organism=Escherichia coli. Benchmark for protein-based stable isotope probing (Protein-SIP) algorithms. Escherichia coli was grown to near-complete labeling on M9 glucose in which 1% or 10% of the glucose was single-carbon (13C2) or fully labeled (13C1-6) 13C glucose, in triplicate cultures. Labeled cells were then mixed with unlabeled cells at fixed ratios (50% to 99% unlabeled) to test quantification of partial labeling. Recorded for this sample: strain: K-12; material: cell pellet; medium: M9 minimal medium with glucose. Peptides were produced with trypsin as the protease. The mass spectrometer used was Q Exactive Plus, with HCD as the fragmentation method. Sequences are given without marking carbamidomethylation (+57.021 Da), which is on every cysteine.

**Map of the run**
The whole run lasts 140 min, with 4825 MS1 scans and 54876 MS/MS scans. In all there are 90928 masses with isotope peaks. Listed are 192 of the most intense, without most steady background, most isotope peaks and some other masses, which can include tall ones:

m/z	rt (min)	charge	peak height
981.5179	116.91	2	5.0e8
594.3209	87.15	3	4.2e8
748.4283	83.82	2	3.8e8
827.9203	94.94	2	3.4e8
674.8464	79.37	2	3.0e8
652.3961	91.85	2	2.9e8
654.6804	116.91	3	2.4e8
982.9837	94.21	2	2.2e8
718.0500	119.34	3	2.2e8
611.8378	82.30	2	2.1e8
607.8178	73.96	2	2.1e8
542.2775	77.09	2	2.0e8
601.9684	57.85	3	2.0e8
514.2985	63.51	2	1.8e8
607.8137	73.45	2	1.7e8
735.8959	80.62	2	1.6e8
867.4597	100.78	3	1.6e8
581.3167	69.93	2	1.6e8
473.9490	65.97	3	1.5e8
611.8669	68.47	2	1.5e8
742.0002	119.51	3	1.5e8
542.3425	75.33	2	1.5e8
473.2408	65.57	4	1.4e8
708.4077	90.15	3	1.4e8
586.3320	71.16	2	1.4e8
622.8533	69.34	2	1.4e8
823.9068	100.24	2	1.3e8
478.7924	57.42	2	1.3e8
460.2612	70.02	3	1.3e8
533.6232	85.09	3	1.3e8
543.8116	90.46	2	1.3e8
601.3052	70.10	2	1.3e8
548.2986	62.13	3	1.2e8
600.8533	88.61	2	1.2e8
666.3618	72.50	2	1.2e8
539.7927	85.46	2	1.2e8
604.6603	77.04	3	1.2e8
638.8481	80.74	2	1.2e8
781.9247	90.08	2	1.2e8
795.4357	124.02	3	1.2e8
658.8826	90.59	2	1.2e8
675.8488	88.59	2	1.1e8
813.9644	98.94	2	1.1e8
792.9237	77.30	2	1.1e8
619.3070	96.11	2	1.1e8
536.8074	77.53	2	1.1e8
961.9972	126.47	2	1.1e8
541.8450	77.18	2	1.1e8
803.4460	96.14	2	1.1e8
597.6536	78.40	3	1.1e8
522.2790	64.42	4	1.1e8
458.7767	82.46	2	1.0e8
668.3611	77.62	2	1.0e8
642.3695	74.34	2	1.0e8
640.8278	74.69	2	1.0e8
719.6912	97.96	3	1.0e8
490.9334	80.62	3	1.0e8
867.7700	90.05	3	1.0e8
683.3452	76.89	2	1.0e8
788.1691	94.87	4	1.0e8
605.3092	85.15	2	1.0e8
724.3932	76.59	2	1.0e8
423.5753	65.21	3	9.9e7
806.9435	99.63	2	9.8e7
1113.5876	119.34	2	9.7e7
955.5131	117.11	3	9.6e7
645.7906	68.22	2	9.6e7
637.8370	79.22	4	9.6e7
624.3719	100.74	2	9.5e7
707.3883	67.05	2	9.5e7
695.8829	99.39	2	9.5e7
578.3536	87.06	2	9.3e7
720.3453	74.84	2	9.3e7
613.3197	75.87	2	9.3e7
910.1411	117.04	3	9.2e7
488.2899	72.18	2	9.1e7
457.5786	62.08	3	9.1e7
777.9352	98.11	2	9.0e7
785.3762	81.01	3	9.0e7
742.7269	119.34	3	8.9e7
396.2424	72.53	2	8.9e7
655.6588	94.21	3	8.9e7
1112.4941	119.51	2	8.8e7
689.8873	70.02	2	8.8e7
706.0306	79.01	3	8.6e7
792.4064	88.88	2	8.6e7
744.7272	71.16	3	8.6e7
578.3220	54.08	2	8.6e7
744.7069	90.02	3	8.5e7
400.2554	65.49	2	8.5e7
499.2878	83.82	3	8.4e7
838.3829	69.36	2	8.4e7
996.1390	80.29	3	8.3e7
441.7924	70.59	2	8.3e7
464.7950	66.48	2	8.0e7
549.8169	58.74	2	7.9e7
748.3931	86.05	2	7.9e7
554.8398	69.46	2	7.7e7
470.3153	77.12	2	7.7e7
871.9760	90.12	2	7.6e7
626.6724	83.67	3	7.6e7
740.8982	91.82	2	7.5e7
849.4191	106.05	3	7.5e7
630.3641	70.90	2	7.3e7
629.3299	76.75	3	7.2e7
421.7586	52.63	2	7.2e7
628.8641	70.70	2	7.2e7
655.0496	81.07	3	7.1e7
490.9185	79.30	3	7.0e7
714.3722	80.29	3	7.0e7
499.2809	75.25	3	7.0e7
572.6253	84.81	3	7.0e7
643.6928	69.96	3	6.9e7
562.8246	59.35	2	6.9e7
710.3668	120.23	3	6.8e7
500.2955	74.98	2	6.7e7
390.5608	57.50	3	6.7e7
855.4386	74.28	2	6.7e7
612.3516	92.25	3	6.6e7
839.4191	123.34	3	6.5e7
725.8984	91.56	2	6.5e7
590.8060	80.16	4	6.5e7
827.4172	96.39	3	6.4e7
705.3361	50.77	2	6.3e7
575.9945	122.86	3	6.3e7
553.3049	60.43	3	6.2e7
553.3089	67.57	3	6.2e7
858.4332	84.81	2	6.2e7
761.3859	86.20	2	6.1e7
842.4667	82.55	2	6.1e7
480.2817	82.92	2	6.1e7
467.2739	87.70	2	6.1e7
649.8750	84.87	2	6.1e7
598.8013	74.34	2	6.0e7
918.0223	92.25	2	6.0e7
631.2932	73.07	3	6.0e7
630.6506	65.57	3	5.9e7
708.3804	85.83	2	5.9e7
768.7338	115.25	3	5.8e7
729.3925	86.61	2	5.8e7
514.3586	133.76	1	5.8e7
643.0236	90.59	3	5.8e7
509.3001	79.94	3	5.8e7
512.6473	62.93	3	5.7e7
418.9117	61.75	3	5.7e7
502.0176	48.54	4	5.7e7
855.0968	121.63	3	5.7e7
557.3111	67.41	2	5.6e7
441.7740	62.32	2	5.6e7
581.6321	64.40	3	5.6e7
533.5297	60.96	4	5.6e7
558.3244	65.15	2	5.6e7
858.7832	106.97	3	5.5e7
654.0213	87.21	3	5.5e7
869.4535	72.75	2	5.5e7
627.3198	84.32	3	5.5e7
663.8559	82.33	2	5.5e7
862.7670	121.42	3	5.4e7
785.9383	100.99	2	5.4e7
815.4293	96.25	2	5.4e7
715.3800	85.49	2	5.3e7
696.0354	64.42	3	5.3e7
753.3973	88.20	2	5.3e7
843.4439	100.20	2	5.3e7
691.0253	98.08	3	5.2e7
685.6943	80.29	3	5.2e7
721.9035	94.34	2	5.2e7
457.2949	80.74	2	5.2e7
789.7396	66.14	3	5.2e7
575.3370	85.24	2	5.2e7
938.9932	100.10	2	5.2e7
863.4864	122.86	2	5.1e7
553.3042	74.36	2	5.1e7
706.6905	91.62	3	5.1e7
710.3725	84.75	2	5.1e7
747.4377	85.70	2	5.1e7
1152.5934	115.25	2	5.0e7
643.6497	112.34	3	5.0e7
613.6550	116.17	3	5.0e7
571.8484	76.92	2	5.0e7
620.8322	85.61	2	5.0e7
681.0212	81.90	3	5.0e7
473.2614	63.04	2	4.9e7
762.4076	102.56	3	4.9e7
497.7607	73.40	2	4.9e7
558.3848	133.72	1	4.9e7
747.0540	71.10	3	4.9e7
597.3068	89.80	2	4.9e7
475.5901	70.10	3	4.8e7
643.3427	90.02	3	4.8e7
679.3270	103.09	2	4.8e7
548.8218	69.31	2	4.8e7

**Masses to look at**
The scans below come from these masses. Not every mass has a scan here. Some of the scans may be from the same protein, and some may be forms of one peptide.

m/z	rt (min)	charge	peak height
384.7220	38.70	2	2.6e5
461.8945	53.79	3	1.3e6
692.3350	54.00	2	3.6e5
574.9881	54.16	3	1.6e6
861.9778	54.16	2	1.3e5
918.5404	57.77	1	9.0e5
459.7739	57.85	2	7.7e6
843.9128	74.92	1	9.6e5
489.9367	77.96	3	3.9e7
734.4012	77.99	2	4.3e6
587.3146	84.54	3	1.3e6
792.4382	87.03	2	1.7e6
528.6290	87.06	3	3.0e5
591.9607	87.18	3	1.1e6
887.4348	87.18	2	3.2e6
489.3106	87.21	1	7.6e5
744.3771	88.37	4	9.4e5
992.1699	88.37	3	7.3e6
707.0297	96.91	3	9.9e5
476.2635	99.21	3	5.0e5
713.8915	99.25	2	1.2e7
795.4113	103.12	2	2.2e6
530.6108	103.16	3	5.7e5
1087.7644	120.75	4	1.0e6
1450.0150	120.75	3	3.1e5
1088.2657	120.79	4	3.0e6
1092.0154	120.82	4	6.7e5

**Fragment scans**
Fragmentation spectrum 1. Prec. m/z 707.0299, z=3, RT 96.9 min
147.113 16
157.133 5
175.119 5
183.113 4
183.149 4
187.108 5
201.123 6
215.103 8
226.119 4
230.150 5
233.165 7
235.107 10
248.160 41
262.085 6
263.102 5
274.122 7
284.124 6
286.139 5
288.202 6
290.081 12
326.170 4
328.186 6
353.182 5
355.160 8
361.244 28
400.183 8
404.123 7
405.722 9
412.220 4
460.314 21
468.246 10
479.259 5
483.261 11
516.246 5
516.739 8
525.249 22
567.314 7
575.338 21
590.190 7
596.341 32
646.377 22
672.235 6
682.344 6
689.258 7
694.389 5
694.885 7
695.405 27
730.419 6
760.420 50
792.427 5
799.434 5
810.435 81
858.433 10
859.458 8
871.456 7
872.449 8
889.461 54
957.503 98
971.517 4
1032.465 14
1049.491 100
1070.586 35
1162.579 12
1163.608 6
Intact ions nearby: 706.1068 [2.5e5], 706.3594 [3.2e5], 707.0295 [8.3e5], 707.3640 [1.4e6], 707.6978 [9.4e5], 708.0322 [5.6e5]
Possible sequences:
* KPDAALVDFLCENADVITK [almost certain, 99%]
Protein: N-acetylglucosamine-6-phosphate deacetylase (nagA, P0AF19)
Marked peaks:
- 1049.491: y9
- 957.503: b9
- 810.435: b8
- 889.461: y8
- 760.420: y7
- 248.160: y2
- 1070.586: b10
- 596.341: b6
- 361.244: y3
- 695.405: b7
- 646.377: y6
- 525.249: y9²⁺
- 460.314: y4
- 575.338: y5
- 147.113: y1
- 1032.465: y9-NH3
- 1162.579: y10
- 290.081: internal CE
- 483.261: b5
- 235.107: internal DF-CO
- 468.246: internal PDAAL
- 405.722: b8²⁺
- 516.739: y9-NH3²⁺
- 355.160: internal PDAA
- 215.103: internal VD
- 400.183: internal NADV
- 404.123: internal CEN
- 871.456: y8-H2O
- 567.314: internal PDAALV
- 274.122: internal LC
- 262.085: internal CE-CO
- 284.124: internal PDA
- 328.186: internal LVD
- 516.246: y9-H2O²⁺
- 479.259: b9²⁺
- 187.108: internal VD-CO
- 792.427: b8-H2O
- 263.102: internal DF
- 286.139: internal ADV
- 230.150: y2-H2O
- 412.220: b4

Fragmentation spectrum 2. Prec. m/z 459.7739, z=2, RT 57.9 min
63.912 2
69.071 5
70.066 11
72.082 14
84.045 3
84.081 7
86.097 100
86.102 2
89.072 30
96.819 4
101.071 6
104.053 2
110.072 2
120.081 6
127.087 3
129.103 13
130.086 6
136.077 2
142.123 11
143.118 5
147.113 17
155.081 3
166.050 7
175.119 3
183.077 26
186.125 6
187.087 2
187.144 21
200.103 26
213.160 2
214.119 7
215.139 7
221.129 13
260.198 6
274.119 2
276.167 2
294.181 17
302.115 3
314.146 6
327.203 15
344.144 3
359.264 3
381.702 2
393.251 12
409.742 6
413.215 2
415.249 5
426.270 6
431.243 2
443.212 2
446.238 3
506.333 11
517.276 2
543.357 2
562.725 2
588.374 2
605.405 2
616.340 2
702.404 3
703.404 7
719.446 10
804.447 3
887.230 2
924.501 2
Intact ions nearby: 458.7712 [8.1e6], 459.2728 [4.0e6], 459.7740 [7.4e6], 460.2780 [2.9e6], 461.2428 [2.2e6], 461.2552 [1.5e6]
Possible sequences:
* AQNVIVFK [almost certain, 99%]
Protein: NAD(P) transhydrogenase subunit beta (pntB, P0AB69)
Marked peaks:
- 86.097: immonium L/I
- 200.103: b2
- 183.077: b2-NH3
- 147.113: y1
- 294.181: y2
- 327.203: internal NVI
- 72.082: immonium V
- 129.103: y1-H2O
- 393.251: y3
- 506.333: y4
- 719.446: y6
- 84.081: immonium K-NH3
- 214.119: internal NV
- 426.270: internal NVIV
- 130.086: y1-NH3
- 186.125: internal NV-CO
- 101.071: immonium Q
- 314.146: b3
- 120.081: immonium F
- 84.045: immonium Q-NH3
- 605.405: y5
- 588.374: y5-NH3
- 213.160: internal VI
- 413.215: b4

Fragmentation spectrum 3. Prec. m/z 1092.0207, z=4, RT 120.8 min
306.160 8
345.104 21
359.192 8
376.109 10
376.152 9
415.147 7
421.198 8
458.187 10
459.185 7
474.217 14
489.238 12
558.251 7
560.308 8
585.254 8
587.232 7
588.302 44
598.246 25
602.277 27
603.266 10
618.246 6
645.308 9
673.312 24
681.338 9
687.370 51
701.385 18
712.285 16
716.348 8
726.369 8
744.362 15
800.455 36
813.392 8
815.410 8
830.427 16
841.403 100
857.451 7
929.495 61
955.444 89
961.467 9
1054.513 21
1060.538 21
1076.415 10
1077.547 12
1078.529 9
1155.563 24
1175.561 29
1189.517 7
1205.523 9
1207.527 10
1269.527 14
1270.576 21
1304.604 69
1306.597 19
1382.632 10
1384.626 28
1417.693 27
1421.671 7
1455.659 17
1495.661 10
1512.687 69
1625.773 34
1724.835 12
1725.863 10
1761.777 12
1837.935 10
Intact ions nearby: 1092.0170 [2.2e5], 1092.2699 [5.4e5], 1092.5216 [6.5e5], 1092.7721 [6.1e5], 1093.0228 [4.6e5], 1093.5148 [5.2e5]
Possible sequences:
* VPYDIVLEM(+15.99)DEINDDFADTDTVLVIGANDTVNPAAQDDPK at M+1 [highly likely, 85%]
* VPYDIVLEM(+15.99)DEIN(+0.98)DDFADTDTVLVIGANDTVNPAAQDDPK [less likely, 5%]
Deamidation and a 13C precursor both add about 1 Da.
Protein: NAD(P) transhydrogenase subunit beta (pntB, P0AB69)
Marked peaks for the first candidate:
- 841.403: y8
- 955.444: y9
- 1512.687: y15
- 929.495: b8
- 687.370: b6
- 588.302: b5
- 800.455: b7
- 1625.773: y16
- 1384.626: y13
- 602.277: y5
- 598.246: internal PAAQDD
- 673.312: y6
- 1155.563: y11
- 1270.576: y12
- 1054.513: y10
- 345.104: internal NDD
- 701.385: internal PYDIVL
- 1455.659: y14
- 474.217: y4
- 1724.835: y17
- 489.238: internal VLEM(+15.99)
- 458.187: internal INDD
- 1495.661: y15-NH3
- 1837.935: y18
- 376.152: internal PYD
- 585.254: y5-NH3
- 560.308: a5
- 813.392: y16²⁺
- 359.192: y3

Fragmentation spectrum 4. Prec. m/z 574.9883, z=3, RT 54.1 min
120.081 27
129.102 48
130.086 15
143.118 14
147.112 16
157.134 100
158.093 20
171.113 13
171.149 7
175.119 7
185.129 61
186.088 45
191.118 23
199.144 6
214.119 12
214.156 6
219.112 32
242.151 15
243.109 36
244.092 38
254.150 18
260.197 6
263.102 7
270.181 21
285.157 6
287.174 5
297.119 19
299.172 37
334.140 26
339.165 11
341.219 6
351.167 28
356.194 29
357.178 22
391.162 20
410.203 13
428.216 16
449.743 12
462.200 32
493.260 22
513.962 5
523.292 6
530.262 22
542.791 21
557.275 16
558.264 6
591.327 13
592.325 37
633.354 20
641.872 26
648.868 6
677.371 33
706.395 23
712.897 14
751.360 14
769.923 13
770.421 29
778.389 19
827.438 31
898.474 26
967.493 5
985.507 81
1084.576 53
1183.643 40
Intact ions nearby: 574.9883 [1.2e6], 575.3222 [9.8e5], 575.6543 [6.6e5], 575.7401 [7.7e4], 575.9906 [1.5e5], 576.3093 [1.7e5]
Possible sequences:
* LANAGIVVSAGHSNATLK [almost certain, 99%]
Protein: N-acetylglucosamine-6-phosphate deacetylase (nagA, P0AF19)
Marked peaks:
- 157.134: a2
- 985.507: y10
- 185.129: b2
- 1084.576: y11
- 129.102: y1-H2O
- 186.088: internal AN
- 1183.643: y12
- 592.325: y12²⁺
- 299.172: b3
- 243.109: internal NAG
- 827.438: y8
- 356.194: internal NAGI
- 770.421: y7
- 898.474: y9
- 493.260: y10²⁺
- 270.181: internal GIV
- 542.791: y11²⁺
- 633.354: y6
- 158.093: internal AN-CO
- 147.112: y1
- 242.151: internal AGI
- 130.086: y1-NH3
- 143.118: internal GI-CO
- 712.897: y15²⁺
- 410.203: b5-NH3
- 769.923: y16²⁺
- 171.113: internal GI
- 449.743: y9²⁺
- 171.149: internal VV-CO
- 341.219: internal AGIV
- 648.868: y13²⁺
- 260.197: y2
- 523.292: b6-NH3
- 199.144: internal VV
- 967.493: y10-H2O

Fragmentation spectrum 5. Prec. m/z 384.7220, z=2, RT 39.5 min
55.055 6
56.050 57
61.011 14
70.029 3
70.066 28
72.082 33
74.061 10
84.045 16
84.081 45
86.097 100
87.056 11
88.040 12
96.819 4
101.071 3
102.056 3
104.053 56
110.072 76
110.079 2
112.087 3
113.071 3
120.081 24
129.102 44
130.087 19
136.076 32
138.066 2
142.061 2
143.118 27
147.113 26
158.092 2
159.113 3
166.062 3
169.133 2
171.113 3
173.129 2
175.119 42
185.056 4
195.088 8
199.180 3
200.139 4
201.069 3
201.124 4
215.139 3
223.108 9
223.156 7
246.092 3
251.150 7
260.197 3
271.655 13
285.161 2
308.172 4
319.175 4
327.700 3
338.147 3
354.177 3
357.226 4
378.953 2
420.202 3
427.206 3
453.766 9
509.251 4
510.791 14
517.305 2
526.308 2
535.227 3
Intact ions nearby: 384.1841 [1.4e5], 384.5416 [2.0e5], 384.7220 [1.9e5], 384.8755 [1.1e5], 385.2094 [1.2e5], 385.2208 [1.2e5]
Possible sequences:
* HGISNLK [highly likely, 90%]
Protein: Carbonic anhydrase 2 (can, P61517)
Marked peaks:
- 86.097: immonium L/I
- 110.072: immonium H
- 84.081: immonium K-NH3
- 129.102: y1-H2O
- 147.113: y1
- 130.087: y1-NH3
- 87.056: immonium N
- 195.088: b2
- 308.172: b3
- 509.251: b5
- 260.197: y2

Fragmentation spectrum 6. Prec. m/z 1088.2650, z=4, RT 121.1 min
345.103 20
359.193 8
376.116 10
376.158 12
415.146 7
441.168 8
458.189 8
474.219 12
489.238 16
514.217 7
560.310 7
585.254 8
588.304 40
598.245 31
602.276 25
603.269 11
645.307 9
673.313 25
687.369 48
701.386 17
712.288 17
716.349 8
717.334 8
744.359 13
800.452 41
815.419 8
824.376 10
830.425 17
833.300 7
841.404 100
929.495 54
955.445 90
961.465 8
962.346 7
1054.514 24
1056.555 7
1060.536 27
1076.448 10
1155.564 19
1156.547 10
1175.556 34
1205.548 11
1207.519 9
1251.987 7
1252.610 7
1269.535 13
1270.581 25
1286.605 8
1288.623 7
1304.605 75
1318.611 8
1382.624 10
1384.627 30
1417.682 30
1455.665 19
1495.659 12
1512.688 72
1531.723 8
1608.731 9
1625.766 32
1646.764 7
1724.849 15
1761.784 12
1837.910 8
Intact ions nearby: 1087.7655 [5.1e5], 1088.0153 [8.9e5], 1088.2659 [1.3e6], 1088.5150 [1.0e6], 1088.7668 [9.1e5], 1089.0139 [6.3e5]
Possible sequences:
* VPYDIVLEMDEINDDFADTDTVLVIGANDTVNPAAQDDPK at M+2 [almost certain, 99%]
Protein: NAD(P) transhydrogenase subunit beta (pntB, P0AB69)
Marked peaks:
- 841.404: y8
- 955.445: y9
- 1304.605: b11
- 1512.688: y15
- 929.495: b8
- 687.369: b6
- 800.452: b7
- 588.304: b5
- 1175.556: b10
- 1625.766: y16
- 598.245: internal PAAQDD
- 1417.682: b12
- 1384.627: y13
- 1060.536: b9
- 1270.581: y12
- 673.313: y6
- 602.276: y5
- 1054.514: y10
- 345.103: internal NDD
- 1155.564: y11
- 1455.665: y14
- 701.386: internal PYDIVL
- 1724.849: y17
- 744.359: y7
- 474.219: y4
- 1495.659: y15-NH3
- 1761.784: b15
- 376.116: internal EMD
- 824.376: y8-NH3
- 1608.731: y16-NH3
- 458.189: internal INDD
- 1837.910: y18
- 585.254: y5-NH3
- 359.193: y3
- 1531.723: b13
- 1286.605: b11-H2O
- 1646.764: b14
- 560.310: a5

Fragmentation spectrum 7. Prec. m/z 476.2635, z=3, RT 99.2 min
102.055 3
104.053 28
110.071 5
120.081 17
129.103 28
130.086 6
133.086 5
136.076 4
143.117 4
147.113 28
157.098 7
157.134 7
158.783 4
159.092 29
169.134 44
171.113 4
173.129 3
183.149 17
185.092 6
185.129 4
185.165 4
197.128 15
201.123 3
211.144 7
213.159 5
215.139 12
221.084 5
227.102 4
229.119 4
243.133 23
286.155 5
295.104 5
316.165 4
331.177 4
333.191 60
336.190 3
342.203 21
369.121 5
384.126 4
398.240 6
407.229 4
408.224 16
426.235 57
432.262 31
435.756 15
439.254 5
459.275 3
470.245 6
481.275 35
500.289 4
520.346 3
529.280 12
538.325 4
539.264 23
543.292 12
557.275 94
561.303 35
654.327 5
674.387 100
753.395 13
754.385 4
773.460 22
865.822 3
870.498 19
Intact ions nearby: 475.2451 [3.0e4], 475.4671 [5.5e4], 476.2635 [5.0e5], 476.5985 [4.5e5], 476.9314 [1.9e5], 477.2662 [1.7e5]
Possible sequences:
* SPIAGMPVLEVWK [almost certain, 99%]
Protein: NAD(P) transhydrogenase subunit beta (pntB, P0AB69)
Marked peaks:
- 674.387: y5
- 557.275: b6
- 333.191: y2
- 426.235: b5
- 169.134: internal PV-CO
- 561.303: y4
- 432.262: y3
- 159.092: immonium W
- 147.113: y1
- 104.053: immonium M
- 129.103: y1-H2O
- 243.133: internal LE
- 539.264: b6-H2O
- 773.460: y6
- 342.203: internal VLE
- 183.149: internal PI-CO
- 408.224: b5-H2O
- 435.756: y7²⁺
- 197.128: internal PV
- 753.395: b8
- 529.280: a6
- 543.292: y4-H2O
- 215.139: internal LE-CO
- 211.144: internal PI
- 157.098: a2
- 157.134: internal IA-CO
- 130.086: y1-NH3
- 398.240: a5
- 470.245: internal PIAGM
- 185.092: b2
- 654.327: b7
- 286.155: internal VW
- 439.254: internal PVLE
- 213.159: internal VL
- 185.129: internal IA
- 316.165: y2-NH3
- 229.119: internal EV
- 538.325: internal PVLEV
- 185.165: internal VL-CO
- 201.123: internal EV-CO
- 102.055: immonium E

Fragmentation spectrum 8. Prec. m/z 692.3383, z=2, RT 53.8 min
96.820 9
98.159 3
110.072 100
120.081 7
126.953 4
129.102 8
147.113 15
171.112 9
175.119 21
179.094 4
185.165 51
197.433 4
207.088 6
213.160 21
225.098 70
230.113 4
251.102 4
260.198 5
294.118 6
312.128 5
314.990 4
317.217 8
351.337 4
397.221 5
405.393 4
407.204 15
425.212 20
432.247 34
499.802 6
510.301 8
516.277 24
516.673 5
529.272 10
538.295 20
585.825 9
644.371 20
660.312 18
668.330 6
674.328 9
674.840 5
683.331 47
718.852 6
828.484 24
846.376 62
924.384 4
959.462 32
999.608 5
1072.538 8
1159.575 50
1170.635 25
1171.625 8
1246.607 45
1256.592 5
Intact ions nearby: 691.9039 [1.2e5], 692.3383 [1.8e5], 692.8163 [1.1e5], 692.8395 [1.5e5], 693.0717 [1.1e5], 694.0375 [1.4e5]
Possible sequences:
* HSSLLGEMPQER [almost certain, 99%]
Protein: Carbonic anhydrase 2 (can, P61517)
Marked peaks:
- 110.072: immonium H
- 225.098: b2
- 846.376: y7
- 1159.575: y10
- 683.331: precursor-H2O²⁺
- 1246.607: y11
- 959.462: y8
- 175.119: y1
- 538.295: b5
- 425.212: b4
- 660.312: y5
- 407.204: b4-H2O
- 529.272: y4
- 171.112: internal LG
- 1072.538: y9
- 510.301: a5
- 207.088: b2-H2O
- 294.118: b3-H2O
- 312.128: b3
- 397.221: a4

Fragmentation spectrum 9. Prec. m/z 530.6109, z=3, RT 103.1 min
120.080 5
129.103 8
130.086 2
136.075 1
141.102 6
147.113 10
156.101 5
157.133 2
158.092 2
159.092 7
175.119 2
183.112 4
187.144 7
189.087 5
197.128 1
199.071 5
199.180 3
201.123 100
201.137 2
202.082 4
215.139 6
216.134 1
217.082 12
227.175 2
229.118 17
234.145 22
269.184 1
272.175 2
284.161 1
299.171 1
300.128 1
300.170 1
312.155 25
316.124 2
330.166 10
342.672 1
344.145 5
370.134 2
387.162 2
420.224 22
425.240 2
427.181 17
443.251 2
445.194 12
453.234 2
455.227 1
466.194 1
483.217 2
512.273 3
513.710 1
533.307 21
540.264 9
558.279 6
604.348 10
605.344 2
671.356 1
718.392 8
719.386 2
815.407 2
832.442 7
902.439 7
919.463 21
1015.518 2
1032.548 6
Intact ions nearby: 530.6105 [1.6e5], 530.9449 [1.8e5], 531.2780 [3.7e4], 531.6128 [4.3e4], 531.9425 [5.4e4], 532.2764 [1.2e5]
Possible sequences:
* DIDTLISNNALWSK [almost certain, 99%]
Protein: Carbonic anhydrase 2 (can, P61517)
Marked peaks:
- 201.123: a2
- 312.155: internal IDT-H2O
- 420.224: y3
- 234.145: y2
- 919.463: y8
- 533.307: y4
- 229.118: b2
- 427.181: b4-H2O
- 445.194: b4
- 217.082: internal DT
- 330.166: internal IDT
- 604.348: y5
- 147.113: y1
- 540.264: b5-H2O
- 129.103: y1-H2O
- 718.392: y6
- 187.144: internal TL-CO
- 902.439: y8-NH3
- 159.092: immonium W
- 1032.548: y9
- 215.139: internal TL
- 558.279: b5
- 199.071: internal DT-H2O
- 344.145: b3
- 189.087: internal DT-CO
- 202.082: internal SN
- 199.180: internal LI-CO
- 815.407: y7-NH3
- 1015.518: y9-NH3
- 443.251: internal IDTL
- 272.175: internal LW-CO
- 316.124: internal SNN
- 387.162: internal SNNA
- 130.086: y1-NH3
- 227.175: internal LI
- 197.128: internal TL-H2O
- 300.128: internal NNA
- 216.134: y2-H2O
- 671.356: b6
- 300.170: internal LW
- 299.171: internal NAL

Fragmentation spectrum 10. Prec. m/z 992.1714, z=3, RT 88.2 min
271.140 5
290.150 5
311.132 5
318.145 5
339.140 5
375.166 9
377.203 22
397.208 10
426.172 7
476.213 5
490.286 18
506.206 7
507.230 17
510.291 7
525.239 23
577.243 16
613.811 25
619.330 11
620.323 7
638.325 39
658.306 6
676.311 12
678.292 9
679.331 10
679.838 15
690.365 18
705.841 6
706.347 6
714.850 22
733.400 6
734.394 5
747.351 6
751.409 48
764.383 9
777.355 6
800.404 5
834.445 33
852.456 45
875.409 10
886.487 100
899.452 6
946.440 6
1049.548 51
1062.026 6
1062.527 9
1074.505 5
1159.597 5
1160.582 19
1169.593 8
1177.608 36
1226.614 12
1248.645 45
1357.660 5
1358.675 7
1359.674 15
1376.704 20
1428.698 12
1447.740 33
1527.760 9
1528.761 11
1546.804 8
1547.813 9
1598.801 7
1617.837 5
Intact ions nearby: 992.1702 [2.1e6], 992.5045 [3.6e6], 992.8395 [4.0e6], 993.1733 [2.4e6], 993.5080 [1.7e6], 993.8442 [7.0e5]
Possible sequences:
* NSHSVIITPGYGMAVAQAQYPVAEITEK [almost certain, 99%]
Protein: NAD(P) transhydrogenase subunit beta (pntB, P0AB69)
Marked peaks:
- 886.487: y8
- 1049.548: y9
- 751.409: b7
- 1248.645: y11
- 852.456: b8
- 638.325: b6
- 1177.608: y10
- 834.445: b8-H2O
- 1447.740: y13
- 613.811: b12²⁺
- 525.239: b5
- 377.203: y3
- 714.850: b14²⁺
- 1376.704: y12
- 1160.582: y10-NH3
- 690.365: y6
- 490.286: y4
- 507.230: b5-H2O
- 577.243: internal PGYGMA
- 679.838: b13²⁺ M+1
- 1359.674: y12-NH3
- 1428.698: b14
- 1226.614: b12
- 619.330: y5
- 1528.761: b15 M+1
- 679.331: b13²⁺
- 397.208: internal PVAE
- 375.166: internal PGYG
- 1527.760: b15
- 1062.527: y20²⁺ M+1
- 764.383: b15²⁺
- 1547.813: y14 M+1
- 1169.593: b11
- 1546.804: y14
- 1358.675: b13 M+1
- 506.206: internal PGYGM
- 1598.801: b16
- 426.172: b4
- 510.291: internal PVAEI
- 706.347: b14-H2O²⁺ M+1
- 899.452: b18²⁺
- 705.841: b14-H2O²⁺
- 733.400: b7-H2O
- 1062.026: y20²⁺
- 1357.660: b13
- 1159.597: y10-H2O
- 271.140: internal AQA
- 339.140: b3
- 318.145: internal PGY
- 1617.837: y15

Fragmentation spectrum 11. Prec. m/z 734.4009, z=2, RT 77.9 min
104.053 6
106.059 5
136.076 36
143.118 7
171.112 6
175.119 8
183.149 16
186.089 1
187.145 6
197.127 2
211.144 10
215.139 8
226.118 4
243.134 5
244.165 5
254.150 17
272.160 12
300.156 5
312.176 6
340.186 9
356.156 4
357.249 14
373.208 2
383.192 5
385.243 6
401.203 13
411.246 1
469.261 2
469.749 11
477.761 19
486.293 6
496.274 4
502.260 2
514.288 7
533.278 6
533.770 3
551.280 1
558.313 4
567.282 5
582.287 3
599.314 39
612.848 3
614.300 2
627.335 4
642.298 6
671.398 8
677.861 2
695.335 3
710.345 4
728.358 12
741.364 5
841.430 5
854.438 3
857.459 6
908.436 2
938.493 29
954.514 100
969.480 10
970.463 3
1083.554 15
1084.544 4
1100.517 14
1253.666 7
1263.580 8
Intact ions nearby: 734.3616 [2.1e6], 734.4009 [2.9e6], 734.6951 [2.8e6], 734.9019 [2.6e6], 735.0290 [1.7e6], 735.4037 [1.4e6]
Possible sequences:
* LTGLEPGELFVHR [almost certain, 99%]
Protein: Carbonic anhydrase 2 (can, P61517)
Marked peaks:
- 954.514: y8
- 477.761: y8²⁺
- 254.150: b3-H2O
- 1083.554: y9
- 357.249: a4
- 401.203: internal TGLE
- 272.160: b3
- 340.186: internal LEP
- 215.139: b2
- 671.398: y5
- 175.119: y1
- 143.118: internal GL-CO
- 514.288: b5
- 1253.666: y11
- 187.145: a2
- 533.278: y9-H2O²⁺
- 385.243: b4
- 857.459: y7
- 171.112: internal GL
- 312.176: y2
- 486.293: a5
- 300.156: internal GLE
- 244.165: a3
- 243.134: internal LE
- 496.274: b5-H2O
- 558.313: y4
- 627.335: y11²⁺
- 533.770: y9-NH3²⁺
- 677.861: y12²⁺
- 197.127: b2-H2O
- 411.246: y3

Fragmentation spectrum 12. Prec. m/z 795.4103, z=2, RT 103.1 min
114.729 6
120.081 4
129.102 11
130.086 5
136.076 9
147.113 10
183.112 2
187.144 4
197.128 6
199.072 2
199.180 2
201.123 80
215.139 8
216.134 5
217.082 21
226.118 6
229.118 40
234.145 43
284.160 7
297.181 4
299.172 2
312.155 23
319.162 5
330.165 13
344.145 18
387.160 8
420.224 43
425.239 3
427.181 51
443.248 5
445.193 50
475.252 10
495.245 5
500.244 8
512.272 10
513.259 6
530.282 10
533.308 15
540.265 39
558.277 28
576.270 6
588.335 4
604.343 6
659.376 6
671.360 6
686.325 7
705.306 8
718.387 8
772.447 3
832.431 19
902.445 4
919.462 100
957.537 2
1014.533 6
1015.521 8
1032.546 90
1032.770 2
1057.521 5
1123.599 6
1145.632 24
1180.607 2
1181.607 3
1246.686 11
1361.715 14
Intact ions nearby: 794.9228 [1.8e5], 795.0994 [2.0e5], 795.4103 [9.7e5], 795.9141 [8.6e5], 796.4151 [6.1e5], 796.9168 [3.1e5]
The same neutral mass as scan 9, in a different charge state and at about the same time. Shared peaks include scan 9's y1, y2, y3, y4, y5, y6, y8 and y9.
Possible sequences:
* DIDTLISNNALWSK [almost certain, 99%]
Protein: Carbonic anhydrase 2 (can, P61517)
Marked peaks:
- 919.462: y8
- 1032.546: y9
- 201.123: a2
- 427.181: b4-H2O
- 445.193: b4
- 420.224: y3
- 234.145: y2
- 229.118: b2
- 540.265: b5-H2O
- 558.277: b5
- 1145.632: y10
- 312.155: internal IDT-H2O
- 217.082: internal DT
- 832.431: y7
- 344.145: b3
- 533.308: y4
- 1361.715: y12
- 330.165: internal IDT
- 1246.686: y11
- 129.102: y1-H2O
- 147.113: y1
- 530.282: a5
- 718.387: y6
- 387.160: internal SNNA
- 1015.521: y9-NH3
- 215.139: internal TL
- 671.360: b6
- 604.343: y5
- 197.128: internal TL-H2O
- 1014.533: y9-H2O
- 130.086: y1-NH3
- 216.134: y2-H2O
- 443.248: internal IDTL
- 1057.521: b10
- 187.144: internal TL-CO
- 199.072: internal DT-H2O
- 299.172: internal NAL
Another precursor seems to contribute: LGVPVVCTVIGEGGSGGALAIGVGDK, 3+, precursor 794.76. Ions: y3 319.162, y5 475.252, y6 588.335, y7 659.376, y11 957.537

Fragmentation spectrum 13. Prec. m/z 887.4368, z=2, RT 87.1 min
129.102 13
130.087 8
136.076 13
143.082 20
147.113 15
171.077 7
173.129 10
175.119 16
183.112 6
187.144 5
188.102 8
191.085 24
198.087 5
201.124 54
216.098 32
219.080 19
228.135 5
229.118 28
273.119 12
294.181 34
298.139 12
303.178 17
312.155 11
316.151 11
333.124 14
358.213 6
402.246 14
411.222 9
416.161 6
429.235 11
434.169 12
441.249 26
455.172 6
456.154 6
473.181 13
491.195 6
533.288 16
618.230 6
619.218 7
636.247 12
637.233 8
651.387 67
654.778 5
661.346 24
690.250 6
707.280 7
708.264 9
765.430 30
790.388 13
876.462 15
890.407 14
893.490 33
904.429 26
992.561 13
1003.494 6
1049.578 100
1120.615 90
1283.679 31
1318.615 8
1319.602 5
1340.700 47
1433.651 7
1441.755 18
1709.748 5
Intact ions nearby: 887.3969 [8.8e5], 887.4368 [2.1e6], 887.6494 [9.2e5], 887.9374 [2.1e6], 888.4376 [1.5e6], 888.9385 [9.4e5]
Possible sequences:
* SMNTGYAGVQNPLFFK [almost certain, 99%]
Protein: NAD(P) transhydrogenase subunit beta (pntB, P0AB69)
Marked peaks:
- 1049.578: y9
- 1120.615: y10
- 651.387: y5
- 1340.700: y12
- 294.181: y2
- 893.490: y7
- 216.098: internal NT
- 1283.679: y11
- 765.430: y6
- 441.249: y3
- 191.085: a2
- 219.080: b2
- 1441.755: y13
- 147.113: y1
- 876.462: y7-NH3
- 333.124: b3
- 136.076: immonium Y
- 992.561: y8
- 473.181: b5-H2O
- 129.102: y1-H2O
- 636.247: b6-H2O
- 273.119: internal NTG
- 434.169: b4
- 708.264: b7-NH3
- 130.087: y1-NH3
- 637.233: b6-NH3
- 188.102: internal NT-CO
- 707.280: b7-H2O
- 358.213: internal PLF
- 416.161: b4-H2O
- 491.195: b5
- 228.135: internal VQ
- 198.087: internal NT-H2O

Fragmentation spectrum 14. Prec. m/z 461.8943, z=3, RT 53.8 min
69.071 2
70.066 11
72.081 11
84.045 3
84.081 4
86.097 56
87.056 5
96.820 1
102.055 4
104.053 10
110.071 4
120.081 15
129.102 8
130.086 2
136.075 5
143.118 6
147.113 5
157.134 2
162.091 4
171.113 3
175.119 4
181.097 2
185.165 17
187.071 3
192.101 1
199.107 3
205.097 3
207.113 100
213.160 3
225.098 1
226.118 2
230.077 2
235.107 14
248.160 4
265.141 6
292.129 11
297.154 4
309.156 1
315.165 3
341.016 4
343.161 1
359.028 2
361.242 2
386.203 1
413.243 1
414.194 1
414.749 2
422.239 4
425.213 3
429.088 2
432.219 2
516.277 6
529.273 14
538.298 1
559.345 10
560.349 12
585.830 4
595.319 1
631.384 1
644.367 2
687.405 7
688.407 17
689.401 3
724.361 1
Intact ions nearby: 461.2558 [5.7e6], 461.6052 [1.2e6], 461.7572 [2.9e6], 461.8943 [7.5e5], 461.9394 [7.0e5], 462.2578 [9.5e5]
Same neutral mass as scan 8, in a different charge state and at about the same time. The peaks in common include that scan's b2, b4, b5, y1 and y4.
Possible sequences:
* HSSLLGEMPQER [almost certain, 99%]
Protein: Carbonic anhydrase 2 (can, P61517)
Marked peaks:
- 86.097: immonium L/I
- 529.273: y4
- 70.066: immonium P
- 104.053: immonium M
- 265.141: y4²⁺
- 175.119: y1
- 102.055: immonium E
- 110.071: immonium H
- 84.045: immonium E-H2O
- 425.213: b4
- 432.219: y3
- 595.319: b6
- 724.361: b7
- 538.298: b5
- 225.098: b2
Another precursor seems to contribute: SFGAPTITK, 2+, precursor 461.26. Ions: y1 147.113, b2 235.107, y2 248.160, b3 292.129, y3 361.242, y5 559.345, y7 687.405

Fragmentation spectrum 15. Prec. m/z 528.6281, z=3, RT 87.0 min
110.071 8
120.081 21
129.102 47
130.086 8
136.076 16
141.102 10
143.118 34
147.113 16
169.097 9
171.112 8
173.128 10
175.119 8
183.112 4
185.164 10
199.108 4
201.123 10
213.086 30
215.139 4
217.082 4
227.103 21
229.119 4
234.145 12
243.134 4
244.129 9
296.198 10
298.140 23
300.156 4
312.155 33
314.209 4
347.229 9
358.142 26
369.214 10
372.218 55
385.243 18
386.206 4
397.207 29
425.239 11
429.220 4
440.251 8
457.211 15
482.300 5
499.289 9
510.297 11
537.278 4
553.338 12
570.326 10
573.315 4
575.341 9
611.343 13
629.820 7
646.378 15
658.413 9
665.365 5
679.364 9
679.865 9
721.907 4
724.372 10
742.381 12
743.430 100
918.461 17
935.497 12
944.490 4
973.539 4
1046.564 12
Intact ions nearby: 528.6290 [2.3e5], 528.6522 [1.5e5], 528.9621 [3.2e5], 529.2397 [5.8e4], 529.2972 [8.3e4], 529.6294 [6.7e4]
Possible sequences:
* VTLAPEMVPAEVISK [almost certain, 99%]
Protein: N-acetylglucosamine-6-phosphate deacetylase (nagA, P0AF19)
Marked peaks:
- 743.430: y7
- 372.218: y7²⁺
- 129.102: y1-H2O
- 397.207: internal VPAE
- 358.142: internal PEM
- 298.140: internal APE
- 385.243: b4
- 147.113: y1
- 646.378: y6
- 457.211: internal PEMV
- 611.343: b6
- 234.145: y2
- 742.381: b7
- 201.123: b2
- 296.198: b3-H2O
- 173.128: a2
- 724.372: b7-H2O
- 347.229: y3
- 575.341: y5
- 130.086: y1-NH3
- 482.300: b5
- 183.112: b2-H2O
- 973.539: y9
- 300.156: internal AEV
- 314.209: b3
- 215.139: y4-NH3²⁺

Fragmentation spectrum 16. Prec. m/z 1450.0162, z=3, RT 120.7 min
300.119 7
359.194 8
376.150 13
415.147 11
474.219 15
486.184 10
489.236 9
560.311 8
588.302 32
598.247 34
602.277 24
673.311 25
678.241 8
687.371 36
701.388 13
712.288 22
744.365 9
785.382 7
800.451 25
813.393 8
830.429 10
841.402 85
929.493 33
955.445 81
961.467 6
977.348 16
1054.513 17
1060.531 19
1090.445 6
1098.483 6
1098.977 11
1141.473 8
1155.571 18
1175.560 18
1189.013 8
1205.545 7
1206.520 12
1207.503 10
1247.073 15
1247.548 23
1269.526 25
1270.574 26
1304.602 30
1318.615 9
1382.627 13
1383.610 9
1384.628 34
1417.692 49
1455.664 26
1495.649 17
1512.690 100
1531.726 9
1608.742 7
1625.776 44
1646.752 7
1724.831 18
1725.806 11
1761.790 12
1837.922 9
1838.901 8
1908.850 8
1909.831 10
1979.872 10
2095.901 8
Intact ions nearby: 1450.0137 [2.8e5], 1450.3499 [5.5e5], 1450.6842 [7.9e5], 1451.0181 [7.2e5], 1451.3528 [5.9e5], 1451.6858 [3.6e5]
Possible sequences:
* VPYDIVLEMDEINDDFADTDTVLVIGANDTVNPAAQDDPK [almost certain, 99%]
Protein: NAD(P) transhydrogenase subunit beta (pntB, P0AB69)
Marked peaks:
- 1512.690: y15
- 841.402: y8
- 955.445: y9
- 1417.692: b12
- 1625.776: y16
- 687.371: b6
- 1384.628: y13
- 598.247: internal PAAQDD
- 929.493: b8
- 588.302: b5
- 1304.602: b11
- 1270.574: y12
- 1455.664: y14
- 673.311: y6
- 800.451: b7
- 602.277: y5
- 1060.531: b9
- 1155.571: y11
- 1175.560: b10
- 1724.831: y17
- 1495.649: y15-NH3
- 1054.513: y10
- 474.219: y4
- 376.150: internal PYD
- 701.388: internal PYDIVL
- 1761.790: b15
- 1979.872: b17
- 489.236: internal PYDI
- 1837.922: y18
- 1531.726: b13
- 813.393: y16²⁺
- 359.194: y3
- 1908.850: b16
- 1608.742: y16-NH3
- 1646.752: b14

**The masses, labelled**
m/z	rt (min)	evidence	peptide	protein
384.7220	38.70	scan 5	HGISNLK	can
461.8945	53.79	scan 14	HSSLLGEMPQER	can
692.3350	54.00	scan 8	HSSLLGEMPQER	can
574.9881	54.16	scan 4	LANAGIVVSAGHSNATLK	nagA
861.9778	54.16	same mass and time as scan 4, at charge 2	LANAGIVVSAGHSNATLK	nagA
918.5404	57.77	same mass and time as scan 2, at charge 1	AQNVIVFK	pntB
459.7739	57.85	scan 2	AQNVIVFK	pntB
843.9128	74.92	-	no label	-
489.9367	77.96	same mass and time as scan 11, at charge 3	LTGLEPGELFVHR	can
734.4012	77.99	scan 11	LTGLEPGELFVHR	can
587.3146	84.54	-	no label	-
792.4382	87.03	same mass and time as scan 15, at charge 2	VTLAPEMVPAEVISK	nagA
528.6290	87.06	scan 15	VTLAPEMVPAEVISK	nagA
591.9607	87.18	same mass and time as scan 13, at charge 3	SMNTGYAGVQNPLFFK	pntB
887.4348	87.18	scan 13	SMNTGYAGVQNPLFFK	pntB
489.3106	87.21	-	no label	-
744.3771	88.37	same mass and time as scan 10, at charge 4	NSHSVIITPGYGMAVAQAQYPVAEITEK	pntB
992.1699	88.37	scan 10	NSHSVIITPGYGMAVAQAQYPVAEITEK	pntB
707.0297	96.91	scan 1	KPDAALVDFLCENADVITK	nagA
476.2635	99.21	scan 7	SPIAGMPVLEVWK	pntB
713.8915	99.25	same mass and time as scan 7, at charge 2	SPIAGMPVLEVWK	pntB
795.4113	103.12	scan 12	DIDTLISNNALWSK	can
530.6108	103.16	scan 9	DIDTLISNNALWSK	can
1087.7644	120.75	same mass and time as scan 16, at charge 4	VPYDIVLEMDEINDDFADTDTVLVIGANDTVNPAAQDDPK	pntB
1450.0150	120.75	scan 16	VPYDIVLEMDEINDDFADTDTVLVIGANDTVNPAAQDDPK	pntB
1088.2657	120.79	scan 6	VPYDIVLEMDEINDDFADTDTVLVIGANDTVNPAAQDDPK at M+2	pntB
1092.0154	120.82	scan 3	VPYDIVLEM(+15.99)DEINDDFADTDTVLVIGANDTVNPAAQDDPK at M+1	pntB

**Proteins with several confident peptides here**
- Scans 1, 4 and 15: 3 peptides of N-acetylglucosamine-6-phosphate deacetylase (nagA, P0AF19). These scans cover residues 150-201 of its 382 residues.
- Scans 2, 3, 6, 7, 10, 13 and 16: 5 peptides of NAD(P) transhydrogenase subunit beta (pntB, P0AB69). These scans cover residues 305-332, 364-424 and 426-441 of its 462 residues.
- Scans 5, 8, 9, 11, 12 and 14: 4 peptides of Carbonic anhydrase 2 (can, P61517). These scans cover residues 3-16, 52-64, 130-141 and 207-213 of its 220 residues.